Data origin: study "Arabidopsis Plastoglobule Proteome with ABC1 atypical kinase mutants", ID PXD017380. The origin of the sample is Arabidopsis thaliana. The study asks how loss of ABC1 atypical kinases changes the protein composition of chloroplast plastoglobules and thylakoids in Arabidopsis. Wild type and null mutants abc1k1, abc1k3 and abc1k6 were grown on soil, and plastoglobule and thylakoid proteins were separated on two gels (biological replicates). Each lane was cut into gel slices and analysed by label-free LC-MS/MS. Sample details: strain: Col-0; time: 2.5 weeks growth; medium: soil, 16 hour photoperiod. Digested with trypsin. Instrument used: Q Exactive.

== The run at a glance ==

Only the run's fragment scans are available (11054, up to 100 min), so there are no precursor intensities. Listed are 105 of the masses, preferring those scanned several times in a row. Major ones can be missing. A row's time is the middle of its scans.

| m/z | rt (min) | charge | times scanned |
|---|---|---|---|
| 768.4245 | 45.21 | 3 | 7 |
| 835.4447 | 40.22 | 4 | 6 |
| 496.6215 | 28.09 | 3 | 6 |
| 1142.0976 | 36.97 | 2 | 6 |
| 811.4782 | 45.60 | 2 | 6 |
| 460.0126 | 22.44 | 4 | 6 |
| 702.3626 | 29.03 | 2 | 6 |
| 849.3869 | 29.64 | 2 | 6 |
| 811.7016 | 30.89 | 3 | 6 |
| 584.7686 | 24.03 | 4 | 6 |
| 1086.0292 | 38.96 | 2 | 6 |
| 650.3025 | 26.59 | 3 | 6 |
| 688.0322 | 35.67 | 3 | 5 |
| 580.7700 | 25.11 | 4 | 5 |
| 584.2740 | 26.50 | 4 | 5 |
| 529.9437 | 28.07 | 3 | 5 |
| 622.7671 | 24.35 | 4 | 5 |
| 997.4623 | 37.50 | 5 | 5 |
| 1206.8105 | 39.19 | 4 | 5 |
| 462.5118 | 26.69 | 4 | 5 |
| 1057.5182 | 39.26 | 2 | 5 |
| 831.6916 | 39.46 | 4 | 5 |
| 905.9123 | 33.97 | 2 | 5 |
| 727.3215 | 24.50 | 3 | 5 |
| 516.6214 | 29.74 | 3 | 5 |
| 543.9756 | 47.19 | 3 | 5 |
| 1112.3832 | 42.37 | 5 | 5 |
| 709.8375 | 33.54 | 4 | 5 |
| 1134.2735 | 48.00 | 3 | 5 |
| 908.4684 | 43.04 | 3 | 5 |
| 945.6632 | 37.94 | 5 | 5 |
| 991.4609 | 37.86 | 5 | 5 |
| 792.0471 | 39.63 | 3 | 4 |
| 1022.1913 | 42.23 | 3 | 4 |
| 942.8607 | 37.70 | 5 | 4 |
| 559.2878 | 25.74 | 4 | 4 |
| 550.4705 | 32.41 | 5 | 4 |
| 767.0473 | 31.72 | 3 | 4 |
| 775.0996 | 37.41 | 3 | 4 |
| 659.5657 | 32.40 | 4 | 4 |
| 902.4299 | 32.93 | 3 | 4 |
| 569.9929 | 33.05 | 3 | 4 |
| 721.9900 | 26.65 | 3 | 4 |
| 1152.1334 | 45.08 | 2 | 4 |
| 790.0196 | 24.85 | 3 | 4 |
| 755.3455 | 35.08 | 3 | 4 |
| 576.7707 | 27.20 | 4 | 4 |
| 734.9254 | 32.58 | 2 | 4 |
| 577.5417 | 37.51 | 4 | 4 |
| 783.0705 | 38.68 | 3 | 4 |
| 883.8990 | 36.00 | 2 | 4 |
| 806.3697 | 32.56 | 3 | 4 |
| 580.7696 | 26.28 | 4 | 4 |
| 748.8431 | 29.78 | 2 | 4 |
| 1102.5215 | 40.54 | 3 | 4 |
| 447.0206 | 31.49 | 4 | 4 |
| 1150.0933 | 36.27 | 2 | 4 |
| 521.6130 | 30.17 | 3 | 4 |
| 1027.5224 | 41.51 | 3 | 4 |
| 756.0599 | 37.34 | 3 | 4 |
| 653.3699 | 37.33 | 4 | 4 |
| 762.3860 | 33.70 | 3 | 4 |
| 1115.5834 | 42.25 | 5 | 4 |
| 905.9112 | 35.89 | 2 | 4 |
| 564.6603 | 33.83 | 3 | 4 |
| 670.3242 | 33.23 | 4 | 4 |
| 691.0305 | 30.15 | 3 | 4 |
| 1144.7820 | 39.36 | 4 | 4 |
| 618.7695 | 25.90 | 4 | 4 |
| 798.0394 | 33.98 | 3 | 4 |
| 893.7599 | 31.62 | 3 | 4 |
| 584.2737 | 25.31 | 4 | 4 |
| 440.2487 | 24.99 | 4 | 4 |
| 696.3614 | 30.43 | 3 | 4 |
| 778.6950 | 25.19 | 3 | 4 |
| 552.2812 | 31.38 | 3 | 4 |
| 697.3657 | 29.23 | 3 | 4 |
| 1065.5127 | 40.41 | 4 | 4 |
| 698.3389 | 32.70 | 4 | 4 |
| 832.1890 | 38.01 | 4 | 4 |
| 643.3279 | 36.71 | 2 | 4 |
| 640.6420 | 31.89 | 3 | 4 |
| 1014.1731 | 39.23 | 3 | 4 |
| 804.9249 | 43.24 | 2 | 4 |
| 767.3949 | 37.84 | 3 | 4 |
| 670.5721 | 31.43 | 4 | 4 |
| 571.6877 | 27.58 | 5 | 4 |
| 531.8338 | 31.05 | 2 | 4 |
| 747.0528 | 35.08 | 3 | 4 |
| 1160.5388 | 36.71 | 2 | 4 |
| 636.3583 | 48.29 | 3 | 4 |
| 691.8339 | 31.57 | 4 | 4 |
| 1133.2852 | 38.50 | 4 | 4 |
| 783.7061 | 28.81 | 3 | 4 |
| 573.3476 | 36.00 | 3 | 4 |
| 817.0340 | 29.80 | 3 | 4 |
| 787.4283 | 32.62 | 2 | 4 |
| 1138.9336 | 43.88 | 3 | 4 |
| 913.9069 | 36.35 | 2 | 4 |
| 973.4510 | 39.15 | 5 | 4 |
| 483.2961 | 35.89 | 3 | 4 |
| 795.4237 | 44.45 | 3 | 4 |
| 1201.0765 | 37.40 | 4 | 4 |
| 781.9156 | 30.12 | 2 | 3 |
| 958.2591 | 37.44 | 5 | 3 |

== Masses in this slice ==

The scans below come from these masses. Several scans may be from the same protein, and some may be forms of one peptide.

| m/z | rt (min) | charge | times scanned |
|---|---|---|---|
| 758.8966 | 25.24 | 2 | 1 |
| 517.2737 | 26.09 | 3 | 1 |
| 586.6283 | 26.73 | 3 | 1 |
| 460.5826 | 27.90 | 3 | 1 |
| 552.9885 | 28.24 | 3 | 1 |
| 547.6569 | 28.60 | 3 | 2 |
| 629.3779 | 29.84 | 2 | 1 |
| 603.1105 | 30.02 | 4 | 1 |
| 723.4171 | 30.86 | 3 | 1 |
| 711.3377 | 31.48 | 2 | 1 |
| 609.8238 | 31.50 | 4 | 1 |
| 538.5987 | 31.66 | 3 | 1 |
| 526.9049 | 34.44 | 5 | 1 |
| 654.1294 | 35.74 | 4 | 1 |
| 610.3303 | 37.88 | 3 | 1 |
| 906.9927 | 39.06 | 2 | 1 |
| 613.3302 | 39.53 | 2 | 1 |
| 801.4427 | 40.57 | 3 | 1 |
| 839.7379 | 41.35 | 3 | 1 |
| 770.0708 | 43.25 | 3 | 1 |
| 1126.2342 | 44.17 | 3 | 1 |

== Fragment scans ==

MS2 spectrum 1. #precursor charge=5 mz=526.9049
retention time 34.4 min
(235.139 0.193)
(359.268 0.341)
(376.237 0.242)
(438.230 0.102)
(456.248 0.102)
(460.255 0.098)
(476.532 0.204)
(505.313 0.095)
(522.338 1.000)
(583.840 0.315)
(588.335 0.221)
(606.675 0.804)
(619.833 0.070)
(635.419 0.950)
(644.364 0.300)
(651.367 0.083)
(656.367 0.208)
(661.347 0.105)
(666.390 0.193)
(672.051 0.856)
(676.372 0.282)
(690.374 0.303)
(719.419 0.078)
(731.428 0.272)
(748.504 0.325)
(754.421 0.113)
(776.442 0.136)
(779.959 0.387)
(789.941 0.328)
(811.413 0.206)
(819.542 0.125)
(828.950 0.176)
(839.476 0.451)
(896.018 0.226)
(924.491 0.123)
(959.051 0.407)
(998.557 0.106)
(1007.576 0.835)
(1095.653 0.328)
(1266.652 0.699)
Fragment ions: 359.268 = y3, 522.338 = y4, 635.419 = y5, 748.504 = y6, 819.542 = y7, 1095.653 = y9, 731.428 = y12^2+, 779.959 = y13^2+, 959.051 = y17^2+, 1007.576 = y18^2+, 672.051 = y18^3+, 505.313 = y4-NH3, 456.248 = int. PGSIT
Peptide: GM(+15.99)VLAKPGSITPHTKFEAIIYVLK at M+1 [65%]; or GMVLAKP(+15.99)GSITPHTKFEAIIYVLK at M+1 [20%]
Too few site-determining ions to place the modification firmly.
Protein: Elongation factor Tu, chloroplastic (TUFA, P17745)

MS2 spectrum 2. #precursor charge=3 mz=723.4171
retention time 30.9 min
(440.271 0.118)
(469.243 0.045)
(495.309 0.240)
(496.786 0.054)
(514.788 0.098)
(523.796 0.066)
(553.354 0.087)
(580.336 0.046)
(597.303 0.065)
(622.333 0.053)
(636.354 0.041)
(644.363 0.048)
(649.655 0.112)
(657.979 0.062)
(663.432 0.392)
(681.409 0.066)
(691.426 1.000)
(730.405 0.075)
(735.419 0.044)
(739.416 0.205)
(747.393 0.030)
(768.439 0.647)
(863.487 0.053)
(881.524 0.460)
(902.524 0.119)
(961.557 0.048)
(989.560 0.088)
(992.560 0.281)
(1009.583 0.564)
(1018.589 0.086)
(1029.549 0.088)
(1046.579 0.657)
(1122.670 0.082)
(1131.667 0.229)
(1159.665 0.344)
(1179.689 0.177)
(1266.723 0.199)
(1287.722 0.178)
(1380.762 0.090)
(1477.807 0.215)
Fragment ions: 553.354 = y5, 681.409 = y6, 768.439 = y7, 881.524 = y8, 1009.583 = y9, 1122.670 = y10, 1179.689 = y11, 1266.723 = y12, 1380.762 = y13, 1477.807 = y14, 739.416 = y14^2+, 495.309 = b5, 691.426 = b7, 902.524 = b9, 989.560 = b10, 1046.579 = b11, 523.796 = b11^2+, 1159.665 = b12, 580.336 = b12^2+, 1287.722 = b13, 644.363 = b13^2+, 992.560 = y9-NH3, 496.786 = y9-NH3^2+, 730.405 = y14-H2O^2+, 1029.549 = b11-NH3, 514.788 = b11-H2O^2+, 735.419 = b15-H2O^2+, 663.432 = a7, 961.557 = a10, 1018.589 = a11, 1131.667 = a12, 469.243 = int. PNSGI, 597.303 = int. PNSGIQ
Peptide: AGRPIPVPNSGIQISQLGHVK [99%]
Protein: Chloroplast stem-loop binding protein of 41 kDa b, chloroplastic (CSP41B, Q9SA52)

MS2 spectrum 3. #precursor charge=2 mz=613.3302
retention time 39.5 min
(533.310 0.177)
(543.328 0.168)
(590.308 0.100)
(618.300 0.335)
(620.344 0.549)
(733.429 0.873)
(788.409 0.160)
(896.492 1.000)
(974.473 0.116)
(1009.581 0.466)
Fragment ions: 533.310 = y4, 620.344 = y5, 733.429 = y6, 896.492 = y7, 1009.581 = y8
Peptide: TDLYISSWLK [99%]
Protein: F19P19.12 protein (F19P19.12, P93818)

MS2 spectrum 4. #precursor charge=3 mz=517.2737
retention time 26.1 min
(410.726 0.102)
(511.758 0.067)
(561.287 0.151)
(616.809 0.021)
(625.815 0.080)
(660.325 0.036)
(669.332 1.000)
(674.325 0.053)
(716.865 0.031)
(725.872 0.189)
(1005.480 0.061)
Fragment ions: 410.726 = y6^2+, 511.758 = y8^2+, 561.287 = y9^2+, 625.815 = y10^2+, 669.332 = y11^2+, 725.872 = y12^2+, 1005.480 = y8-NH3, 616.809 = y10-H2O^2+, 660.325 = y11-H2O^2+, 716.865 = y12-H2O^2+
Peptide: VLSEVSDQTRYPR [99%]
Protein: Phosphatase IMPL1, chloroplastic (IMPL1, Q94F00)

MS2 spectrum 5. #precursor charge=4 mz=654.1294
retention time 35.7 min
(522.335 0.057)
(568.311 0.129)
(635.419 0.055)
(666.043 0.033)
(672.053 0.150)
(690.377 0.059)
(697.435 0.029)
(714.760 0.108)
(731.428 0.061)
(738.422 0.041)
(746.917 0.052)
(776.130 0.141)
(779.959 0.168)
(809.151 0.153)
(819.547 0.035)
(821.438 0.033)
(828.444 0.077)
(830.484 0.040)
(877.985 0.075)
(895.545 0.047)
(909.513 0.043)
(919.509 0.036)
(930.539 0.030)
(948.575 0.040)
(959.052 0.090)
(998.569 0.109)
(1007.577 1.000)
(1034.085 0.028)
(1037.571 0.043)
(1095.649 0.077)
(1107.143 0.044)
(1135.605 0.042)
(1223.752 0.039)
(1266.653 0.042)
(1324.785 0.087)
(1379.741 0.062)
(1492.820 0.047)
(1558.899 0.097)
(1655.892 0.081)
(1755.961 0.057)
Fragment ions: 522.335 = y4, 635.419 = y5, 819.547 = y7, 948.575 = y8, 1095.649 = y9, 1223.752 = y10, 1324.785 = y11, 731.428 = y12^2+, 1558.899 = y13, 779.959 = y13^2+, 830.484 = y14^2+, 930.539 = y16^2+, 959.052 = y17^2+, 1007.577 = y18^2+, 672.053 = y18^3+, 714.760 = y19^3+, 1107.143 = y20^2+, 738.422 = y20^3+, 776.130 = y21^3+, 809.151 = y22^3+, 998.569 = y18-H2O^2+, 1037.571 = b11-H2O, 1135.605 = b12-NH3, 568.311 = b12-NH3^2+
Peptide: GMVLAKPGSITPHTKFEAIIYVLK [99%]
Protein: Elongation factor Tu, chloroplastic (TUFA, P17745)

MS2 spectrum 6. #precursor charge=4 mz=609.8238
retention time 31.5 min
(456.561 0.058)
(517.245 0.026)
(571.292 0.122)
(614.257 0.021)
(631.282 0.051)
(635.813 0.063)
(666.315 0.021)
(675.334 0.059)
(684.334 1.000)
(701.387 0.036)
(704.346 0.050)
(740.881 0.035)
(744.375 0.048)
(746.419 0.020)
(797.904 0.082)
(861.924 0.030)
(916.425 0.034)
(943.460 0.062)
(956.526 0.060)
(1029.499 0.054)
Fragment ions: 571.292 = y9^2+, 635.813 = y10^2+, 684.334 = y11^2+, 456.561 = y11^3+, 740.881 = y12^2+, 797.904 = y13^2+, 861.924 = y14^2+, 943.460 = y15^2+, 704.346 = y17^3+, 956.526 = b8, 675.334 = y11-H2O^2+, 517.245 = int. PQYQ, 631.282 = int. PQYQN
Peptide: LVLPQYQNIPESEIQESHRR [90%]
Protein: 2-oxoadipate dioxygenase/decarboxylase, chloroplastic (At1g07040, Q9LMJ7)

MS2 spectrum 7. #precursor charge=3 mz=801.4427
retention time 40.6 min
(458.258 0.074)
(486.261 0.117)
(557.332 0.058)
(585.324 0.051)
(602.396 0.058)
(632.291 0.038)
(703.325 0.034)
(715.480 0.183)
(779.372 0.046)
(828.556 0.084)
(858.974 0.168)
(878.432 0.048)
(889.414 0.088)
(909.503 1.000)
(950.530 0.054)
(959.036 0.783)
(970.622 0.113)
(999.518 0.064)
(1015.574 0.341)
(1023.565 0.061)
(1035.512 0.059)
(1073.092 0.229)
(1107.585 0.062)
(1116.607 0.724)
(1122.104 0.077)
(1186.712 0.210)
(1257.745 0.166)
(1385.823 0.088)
Fragment ions: 602.396 = y5, 715.480 = y6, 828.556 = y7, 970.622 = y9, 1186.712 = y11, 1257.745 = y12, 1385.823 = y13, 858.974 = y16^2+, 909.503 = y17^2+, 959.036 = y18^2+, 1015.574 = y19^2+, 1073.092 = y20^2+, 1116.607 = y21^2+, 486.261 = b5, 585.324 = b6, 950.530 = y18-NH3^2+, 1107.585 = y21-H2O^2+, 779.372 = b16-NH3^2+, 557.332 = a6
Peptide: GLSDLVTDTDKASEAAILEVVKK [99%]
Protein: Phosphatase IMPL1, chloroplastic (IMPL1, Q94F00)

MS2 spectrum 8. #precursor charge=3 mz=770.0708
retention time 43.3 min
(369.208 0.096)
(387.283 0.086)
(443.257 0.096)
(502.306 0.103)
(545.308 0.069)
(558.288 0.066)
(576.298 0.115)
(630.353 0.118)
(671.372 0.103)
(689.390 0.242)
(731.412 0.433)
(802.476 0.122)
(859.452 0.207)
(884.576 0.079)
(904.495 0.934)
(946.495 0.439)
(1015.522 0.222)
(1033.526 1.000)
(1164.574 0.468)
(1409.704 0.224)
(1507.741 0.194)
Fragment ions: 502.306 = y4, 630.353 = y5, 731.412 = y6, 859.452 = y7, 946.495 = y8, 1033.526 = y9, 1164.574 = y10, 576.298 = b5, 689.390 = b6, 802.476 = b7, 1015.522 = y9-H2O, 558.288 = b5-H2O, 671.372 = b6-H2O
Peptide: VFISELLVDQMSSQTQDVIR [99%]
Protein: 2-oxoadipate dioxygenase/decarboxylase, chloroplastic (At1g07040, Q9LMJ7)

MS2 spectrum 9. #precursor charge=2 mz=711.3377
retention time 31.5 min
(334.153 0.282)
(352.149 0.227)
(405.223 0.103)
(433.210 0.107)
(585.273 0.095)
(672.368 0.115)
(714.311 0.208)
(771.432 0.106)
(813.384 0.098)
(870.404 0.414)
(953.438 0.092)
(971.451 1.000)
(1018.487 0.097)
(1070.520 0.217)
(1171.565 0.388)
Fragment ions: 585.273 = y4, 714.311 = y5, 813.384 = y6, 870.404 = y7, 971.451 = y8, 1070.520 = y9, 1171.565 = y10, 352.149 = b3, 953.438 = y8-H2O, 433.210 = b4-H2O
Peptide: SYTVTGVEM(+31.99)FQK [85%]
Protein: Elongation factor Tu, chloroplastic (TUFA, P17745)

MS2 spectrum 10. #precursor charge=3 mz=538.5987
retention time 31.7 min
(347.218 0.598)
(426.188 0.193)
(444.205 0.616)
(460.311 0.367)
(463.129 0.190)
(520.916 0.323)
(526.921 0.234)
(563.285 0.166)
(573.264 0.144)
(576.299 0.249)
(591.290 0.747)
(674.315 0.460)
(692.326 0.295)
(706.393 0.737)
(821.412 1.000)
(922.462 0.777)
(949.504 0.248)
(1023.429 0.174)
Fragment ions: 460.311 = y4, 706.393 = y6, 821.412 = y7, 922.462 = y8, 444.205 = b4, 692.326 = b6, 1023.429 = b9, 573.264 = b5-H2O, 674.315 = b6-H2O
Peptide: KEADFTTDDMILSK [90%]
Protein: Chloroplast stem-loop binding protein of 41 kDa b, chloroplastic (CSP41B, Q9SA52)

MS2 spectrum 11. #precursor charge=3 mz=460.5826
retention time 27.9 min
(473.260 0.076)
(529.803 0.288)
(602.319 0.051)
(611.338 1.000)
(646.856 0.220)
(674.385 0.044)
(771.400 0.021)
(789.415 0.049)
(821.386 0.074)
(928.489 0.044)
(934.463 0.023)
Fragment ions: 674.385 = y6, 789.415 = y7, 473.260 = y8^2+, 529.803 = y9^2+, 611.338 = y10^2+, 646.856 = y11^2+, 771.400 = y7-H2O, 928.489 = y8-NH3
Peptide: SAYIRDSGEILR [99%]
Protein: F19P19.12 protein (F19P19.12, P93818)

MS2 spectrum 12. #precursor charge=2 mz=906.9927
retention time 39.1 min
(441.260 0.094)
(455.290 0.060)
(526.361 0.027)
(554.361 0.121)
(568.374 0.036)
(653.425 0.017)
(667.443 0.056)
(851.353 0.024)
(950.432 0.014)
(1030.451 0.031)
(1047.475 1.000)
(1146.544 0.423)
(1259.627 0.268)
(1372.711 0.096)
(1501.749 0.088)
Fragment ions: 851.353 = y7, 1047.475 = y9, 1146.544 = y10, 1259.627 = y11, 1372.711 = y12, 1501.749 = y13, 554.361 = b5, 667.443 = b6, 1030.451 = y9-NH3, 526.361 = a5, 455.290 = int. VELI
Peptide: IVVELIVPVAC(+57.02)EQGMR [90%]
Protein: Elongation factor Tu, chloroplastic (TUFA, P17745)

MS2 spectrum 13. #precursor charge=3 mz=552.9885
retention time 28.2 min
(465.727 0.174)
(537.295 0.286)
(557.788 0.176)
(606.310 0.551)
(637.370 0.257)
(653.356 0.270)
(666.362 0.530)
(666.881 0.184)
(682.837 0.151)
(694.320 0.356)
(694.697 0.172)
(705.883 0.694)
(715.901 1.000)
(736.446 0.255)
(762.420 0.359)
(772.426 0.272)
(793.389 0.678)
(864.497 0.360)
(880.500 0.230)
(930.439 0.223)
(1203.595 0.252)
Fragment ions: 637.370 = y5, 736.446 = y6, 864.497 = y7, 1203.595 = y10, 666.362 = y11^2+, 715.901 = y12^2+, 772.426 = y13^2+
Peptide: ILVKEGH(+15.99)QVTLFTR [70%]
Protein: Chloroplast stem-loop binding protein of 41 kDa b, chloroplastic (CSP41B, Q9SA52), if the peptide is right

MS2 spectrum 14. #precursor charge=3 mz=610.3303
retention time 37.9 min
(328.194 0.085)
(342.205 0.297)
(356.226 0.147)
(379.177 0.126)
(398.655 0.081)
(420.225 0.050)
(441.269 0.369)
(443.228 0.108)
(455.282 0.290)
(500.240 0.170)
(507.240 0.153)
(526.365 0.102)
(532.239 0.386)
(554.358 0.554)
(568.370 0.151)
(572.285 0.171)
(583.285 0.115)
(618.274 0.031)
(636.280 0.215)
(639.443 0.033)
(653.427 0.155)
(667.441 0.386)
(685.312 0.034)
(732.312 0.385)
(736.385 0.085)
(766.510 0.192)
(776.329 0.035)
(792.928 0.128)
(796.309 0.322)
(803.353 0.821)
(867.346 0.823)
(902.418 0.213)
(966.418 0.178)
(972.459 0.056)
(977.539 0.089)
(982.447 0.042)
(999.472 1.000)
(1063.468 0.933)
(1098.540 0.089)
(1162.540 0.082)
Relative to scan 12, this peptide measures about 16.00 Da heavier. Recurring here: scan 12's b5 and b6. Moved by the same mass: scan 12's y7 to 867.346, y9 to 1063.468, y10 to 1162.540.
Fragment ions: 379.177 = y3, 507.240 = y4, 636.280 = y5, 796.309 = y6, 398.655 = y6^2+, 867.346 = y7, 966.418 = y8, 1063.468 = y9, 532.239 = y9^2+, 1162.540 = y10, 441.269 = b4, 554.358 = b5, 667.441 = b6, 766.510 = b7, 618.274 = y5-H2O, 732.312 = y6-CH4SO, 803.353 = y7-CH4SO, 902.418 = y8-CH4SO, 999.472 = y9-CH4SO, 500.240 = y9-CH4SO^2+, 1098.540 = y10-CH4SO, 526.365 = a5, 639.443 = a6, 342.205 = int. VEL
Peptide: IVVELIVPVAC(+57.02)EQGM(+15.99)R [99%]
Protein: Elongation factor Tu, chloroplastic (TUFA, P17745)

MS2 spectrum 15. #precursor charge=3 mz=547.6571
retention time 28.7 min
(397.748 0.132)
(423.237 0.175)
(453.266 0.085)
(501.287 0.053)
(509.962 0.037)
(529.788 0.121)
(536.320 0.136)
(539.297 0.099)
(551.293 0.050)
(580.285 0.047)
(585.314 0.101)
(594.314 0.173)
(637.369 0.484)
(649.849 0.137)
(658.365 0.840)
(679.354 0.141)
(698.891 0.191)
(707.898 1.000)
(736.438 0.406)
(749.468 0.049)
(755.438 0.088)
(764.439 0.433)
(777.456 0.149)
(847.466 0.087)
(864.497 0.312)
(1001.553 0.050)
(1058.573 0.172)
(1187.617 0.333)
Fragment ions: 423.237 = y3, 536.320 = y4, 637.369 = y5, 736.438 = y6, 864.497 = y7, 1001.553 = y8, 501.287 = y8^2+, 1058.573 = y9, 529.788 = y9^2+, 1187.617 = y10, 594.314 = y10^2+, 658.365 = y11^2+, 707.898 = y12^2+, 764.439 = y13^2+, 509.962 = y13^3+, 777.456 = b7, 453.266 = b8^2+, 847.466 = y7-NH3, 585.314 = y10-H2O^2+, 649.849 = y11-NH3^2+, 698.891 = y12-H2O^2+, 755.438 = y13-H2O^2+, 749.468 = a7
Peptide: ILVKEGHQVTLFTR [99%]
Protein: Chloroplast stem-loop binding protein of 41 kDa b, chloroplastic (CSP41B, Q9SA52)

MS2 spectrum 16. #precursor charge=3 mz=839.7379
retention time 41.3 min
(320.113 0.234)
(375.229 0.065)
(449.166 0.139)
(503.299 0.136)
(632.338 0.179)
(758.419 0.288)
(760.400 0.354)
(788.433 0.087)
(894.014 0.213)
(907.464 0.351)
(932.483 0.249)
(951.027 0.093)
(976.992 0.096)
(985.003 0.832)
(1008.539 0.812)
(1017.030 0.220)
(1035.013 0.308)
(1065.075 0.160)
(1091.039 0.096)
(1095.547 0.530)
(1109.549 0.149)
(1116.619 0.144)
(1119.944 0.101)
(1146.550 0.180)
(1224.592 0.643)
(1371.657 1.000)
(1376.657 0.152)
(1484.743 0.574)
Fragment ions: 375.229 = y3, 503.299 = y4, 632.338 = y5, 760.400 = y6, 907.464 = y7, 1095.547 = y9, 1224.592 = y10, 1371.657 = y11, 1484.743 = y12, 1035.013 = y18^2+, 449.166 = b4, 1146.550 = b11, 1091.039 = y19-NH3^2+
Peptide: DGFEVGNADKIFESTFQEQLSR [90%]
Protein: 2-oxoadipate dioxygenase/decarboxylase, chloroplastic (At1g07040, Q9LMJ7)

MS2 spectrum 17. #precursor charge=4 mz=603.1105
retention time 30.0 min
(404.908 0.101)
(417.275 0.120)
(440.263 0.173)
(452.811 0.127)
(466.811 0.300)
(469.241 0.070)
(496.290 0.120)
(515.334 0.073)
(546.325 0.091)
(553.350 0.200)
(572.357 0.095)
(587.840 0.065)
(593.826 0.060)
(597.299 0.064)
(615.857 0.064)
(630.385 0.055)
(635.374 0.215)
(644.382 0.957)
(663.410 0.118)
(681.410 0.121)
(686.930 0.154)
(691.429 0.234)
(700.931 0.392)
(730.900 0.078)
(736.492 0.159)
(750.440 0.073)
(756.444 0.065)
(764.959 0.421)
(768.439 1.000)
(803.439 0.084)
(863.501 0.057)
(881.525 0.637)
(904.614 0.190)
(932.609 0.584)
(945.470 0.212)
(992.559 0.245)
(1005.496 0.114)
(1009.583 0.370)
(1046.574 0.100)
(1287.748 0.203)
Against scan 2, this peptide measures about 241.18 Da heavier. Recurring here: scan 2's y5, y6, y7, y8 and y9. Shifted by that mass, divided by the ion's charge: scan 2's b5 to 736.492 (b7 here), b7 to 932.609 (b9 here), b11 to 1287.748 (b13 here), b11^2+ to 644.382 (b13^2+ here), b12^2+ to 700.931 (b14^2+ here).
Fragment ions: 440.263 = y4, 553.350 = y5, 681.410 = y6, 768.439 = y7, 881.525 = y8, 1009.583 = y9, 736.492 = b7, 417.275 = b8^2+, 932.609 = b9, 466.811 = b9^2+, 515.334 = b10^2+, 572.357 = b11^2+, 1287.748 = b13, 644.382 = b13^2+, 700.931 = b14^2+, 764.959 = b15^2+, 750.440 = y7-H2O, 863.501 = y8-H2O, 992.559 = y9-NH3, 496.290 = y9-H2O^2+, 730.900 = y14-NH3^2+, 635.374 = b13-H2O^2+, 756.444 = b15-NH3^2+, 904.614 = a9, 469.241 = int. PNSGI, 597.299 = int. PNSGIQ
Peptide: LKAGRPIPVPNSGIQISQLGHVK [99%]
Protein: Chloroplast stem-loop binding protein of 41 kDa b, chloroplastic (CSP41B, Q9SA52)

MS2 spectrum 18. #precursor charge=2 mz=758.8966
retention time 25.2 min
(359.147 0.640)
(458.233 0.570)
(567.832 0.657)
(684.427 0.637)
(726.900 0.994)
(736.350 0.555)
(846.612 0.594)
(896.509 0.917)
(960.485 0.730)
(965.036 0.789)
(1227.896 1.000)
Fragment ions: 684.427 = y6, 960.485 = y8, 458.233 = b5
Peptide: TGAEVVM(+15.99)EAVNKPR [60%]
Protein: Phosphatase IMPL1, chloroplastic (IMPL1, Q94F00), if the peptide is right

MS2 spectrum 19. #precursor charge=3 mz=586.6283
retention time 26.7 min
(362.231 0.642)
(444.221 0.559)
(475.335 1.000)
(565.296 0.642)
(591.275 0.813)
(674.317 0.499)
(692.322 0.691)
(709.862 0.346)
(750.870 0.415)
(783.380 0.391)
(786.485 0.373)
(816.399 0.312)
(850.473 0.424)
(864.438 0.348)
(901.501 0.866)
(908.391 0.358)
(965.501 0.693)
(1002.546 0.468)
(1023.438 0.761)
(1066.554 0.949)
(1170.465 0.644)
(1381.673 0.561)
Against scan 10, the neutral mass is about 144.09 Da heavier. Recurring here: that scan's b6 and b9. Moved by the same mass: that scan's y6 to 850.473 (y7 here), y7 to 965.501 (y8 here), y8 to 1066.554 (y9 here).
Fragment ions: 850.473 = y7, 965.501 = y8, 1066.554 = y9, 750.870 = y13^2+, 591.275 = b5, 692.322 = b6, 908.391 = b8, 1023.438 = b9, 1170.465 = b10, 901.501 = y8-CH4SO, 1002.546 = y9-CH4SO, 674.317 = b6-H2O, 565.296 = precursor-CH4SO^3+
Peptide: KEADFTTDDM(+15.99)ILSKK [99%]
Protein: Chloroplast stem-loop binding protein of 41 kDa b, chloroplastic (CSP41B, Q9SA52)

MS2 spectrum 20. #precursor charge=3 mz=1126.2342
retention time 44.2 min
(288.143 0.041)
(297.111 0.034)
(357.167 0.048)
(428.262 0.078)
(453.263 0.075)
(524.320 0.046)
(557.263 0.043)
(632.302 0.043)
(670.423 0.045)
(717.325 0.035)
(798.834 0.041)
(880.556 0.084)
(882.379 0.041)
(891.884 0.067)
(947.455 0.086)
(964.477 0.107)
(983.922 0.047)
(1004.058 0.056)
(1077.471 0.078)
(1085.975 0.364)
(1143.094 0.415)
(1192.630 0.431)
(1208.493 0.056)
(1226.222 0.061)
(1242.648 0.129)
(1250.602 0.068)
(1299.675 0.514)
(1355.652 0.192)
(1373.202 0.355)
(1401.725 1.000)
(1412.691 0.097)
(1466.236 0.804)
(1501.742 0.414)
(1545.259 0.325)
Fragment ions: 670.423 = y6, 880.556 = y8, 1004.058 = y18^2+, 1143.094 = y20^2+, 1192.630 = y21^2+, 1299.675 = y23^2+, 1373.202 = y24^2+, 1401.725 = y25^2+, 1466.236 = y26^2+, 1501.742 = y27^2+, 1545.259 = y28^2+, 632.302 = b7, 557.263 = b6-H2O
Peptide: SSLSAEGFDVVYDINGREAEEVEPILEALPK [90%]
Protein: Chloroplast stem-loop binding protein of 41 kDa b, chloroplastic (CSP41B, Q9SA52)

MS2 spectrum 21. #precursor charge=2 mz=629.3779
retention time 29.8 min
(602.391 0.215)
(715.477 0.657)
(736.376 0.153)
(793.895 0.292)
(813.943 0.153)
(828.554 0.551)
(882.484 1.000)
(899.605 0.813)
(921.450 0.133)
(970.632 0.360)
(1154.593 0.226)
Relative to scan 7, this peptide measures about 1144.57 Da lighter. Shared peaks include scan 7's y5, y6, y7 and y9.
Fragment ions: 602.391 = y5, 715.477 = y6, 828.554 = y7, 899.605 = y8, 970.632 = y9
Peptide: ASEAAILEVVKK [90%]
Protein: Phosphatase IMPL1, chloroplastic (IMPL1, Q94F00)

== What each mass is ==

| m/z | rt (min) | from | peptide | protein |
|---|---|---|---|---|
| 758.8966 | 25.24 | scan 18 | TGAEVVM(+15.99)EAVNKPR (uncertain) | IMPL1, if the peptide is right |
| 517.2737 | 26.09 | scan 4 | VLSEVSDQTRYPR | IMPL1 |
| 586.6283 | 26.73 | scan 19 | KEADFTTDDM(+15.99)ILSKK | CSP41B |
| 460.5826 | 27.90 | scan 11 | SAYIRDSGEILR | F19P19.12 |
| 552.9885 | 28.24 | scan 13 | ILVKEGH(+15.99)QVTLFTR (uncertain) | CSP41B, if the peptide is right |
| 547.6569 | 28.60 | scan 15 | ILVKEGHQVTLFTR | CSP41B |
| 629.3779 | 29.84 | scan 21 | ASEAAILEVVKK | IMPL1 |
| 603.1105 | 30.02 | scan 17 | LKAGRPIPVPNSGIQISQLGHVK | CSP41B |
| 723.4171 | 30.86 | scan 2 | AGRPIPVPNSGIQISQLGHVK | CSP41B |
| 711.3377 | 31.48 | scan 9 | SYTVTGVEM(+31.99)FQK | TUFA |
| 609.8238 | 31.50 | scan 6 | LVLPQYQNIPESEIQESHRR | At1g07040 |
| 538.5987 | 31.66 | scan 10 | KEADFTTDDMILSK | CSP41B |
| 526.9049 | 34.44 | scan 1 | GM(+15.99)VLAKPGSITPHTKFEAIIYVLK at M+1 (site uncertain) | TUFA |
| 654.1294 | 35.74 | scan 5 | GMVLAKPGSITPHTKFEAIIYVLK | TUFA |
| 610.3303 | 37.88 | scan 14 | IVVELIVPVAC(+57.02)EQGM(+15.99)R | TUFA |
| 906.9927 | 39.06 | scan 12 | IVVELIVPVAC(+57.02)EQGMR | TUFA |
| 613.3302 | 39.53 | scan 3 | TDLYISSWLK | F19P19.12 |
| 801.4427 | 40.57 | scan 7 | GLSDLVTDTDKASEAAILEVVKK | IMPL1 |
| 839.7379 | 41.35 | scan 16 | DGFEVGNADKIFESTFQEQLSR | At1g07040 |
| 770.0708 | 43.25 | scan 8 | VFISELLVDQMSSQTQDVIR | At1g07040 |
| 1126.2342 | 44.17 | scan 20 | SSLSAEGFDVVYDINGREAEEVEPILEALPK | CSP41B |

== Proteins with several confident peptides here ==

- Scans 1, 5, 9, 12 and 14: 3 peptides of Elongation factor Tu, chloroplastic (TUFA, P17745). These scans cover residues 330-341, 367-390 and 441-456 of its 476 residues.
- Scans 2, 10, 15, 17, 19 and 20: 6 peptides of Chloroplast stem-loop binding protein of 41 kDa b, chloroplastic (CSP41B, Q9SA52). These scans cover residues 72-85, 124-154, 229-251 and 360-374 of its 378 residues. Scan 13 may belong here too.
- Scans 3 and 11: 2 peptides of F19P19.12 protein (F19P19.12, P93818). These scans cover residues 161-170 and 190-201 of its 453 residues.
- Scans 4, 7 and 21: 3 peptides of Phosphatase IMPL1, chloroplastic (IMPL1, Q94F00). These scans cover residues 61-73 and 116-138 of its 371 residues. Scan 18 may belong here too.
- Scans 6, 8 and 16: 3 peptides of 2-oxoadipate dioxygenase/decarboxylase, chloroplastic (At1g07040, Q9LMJ7). These scans cover residues 177-196 and 327-368 of its 371 residues.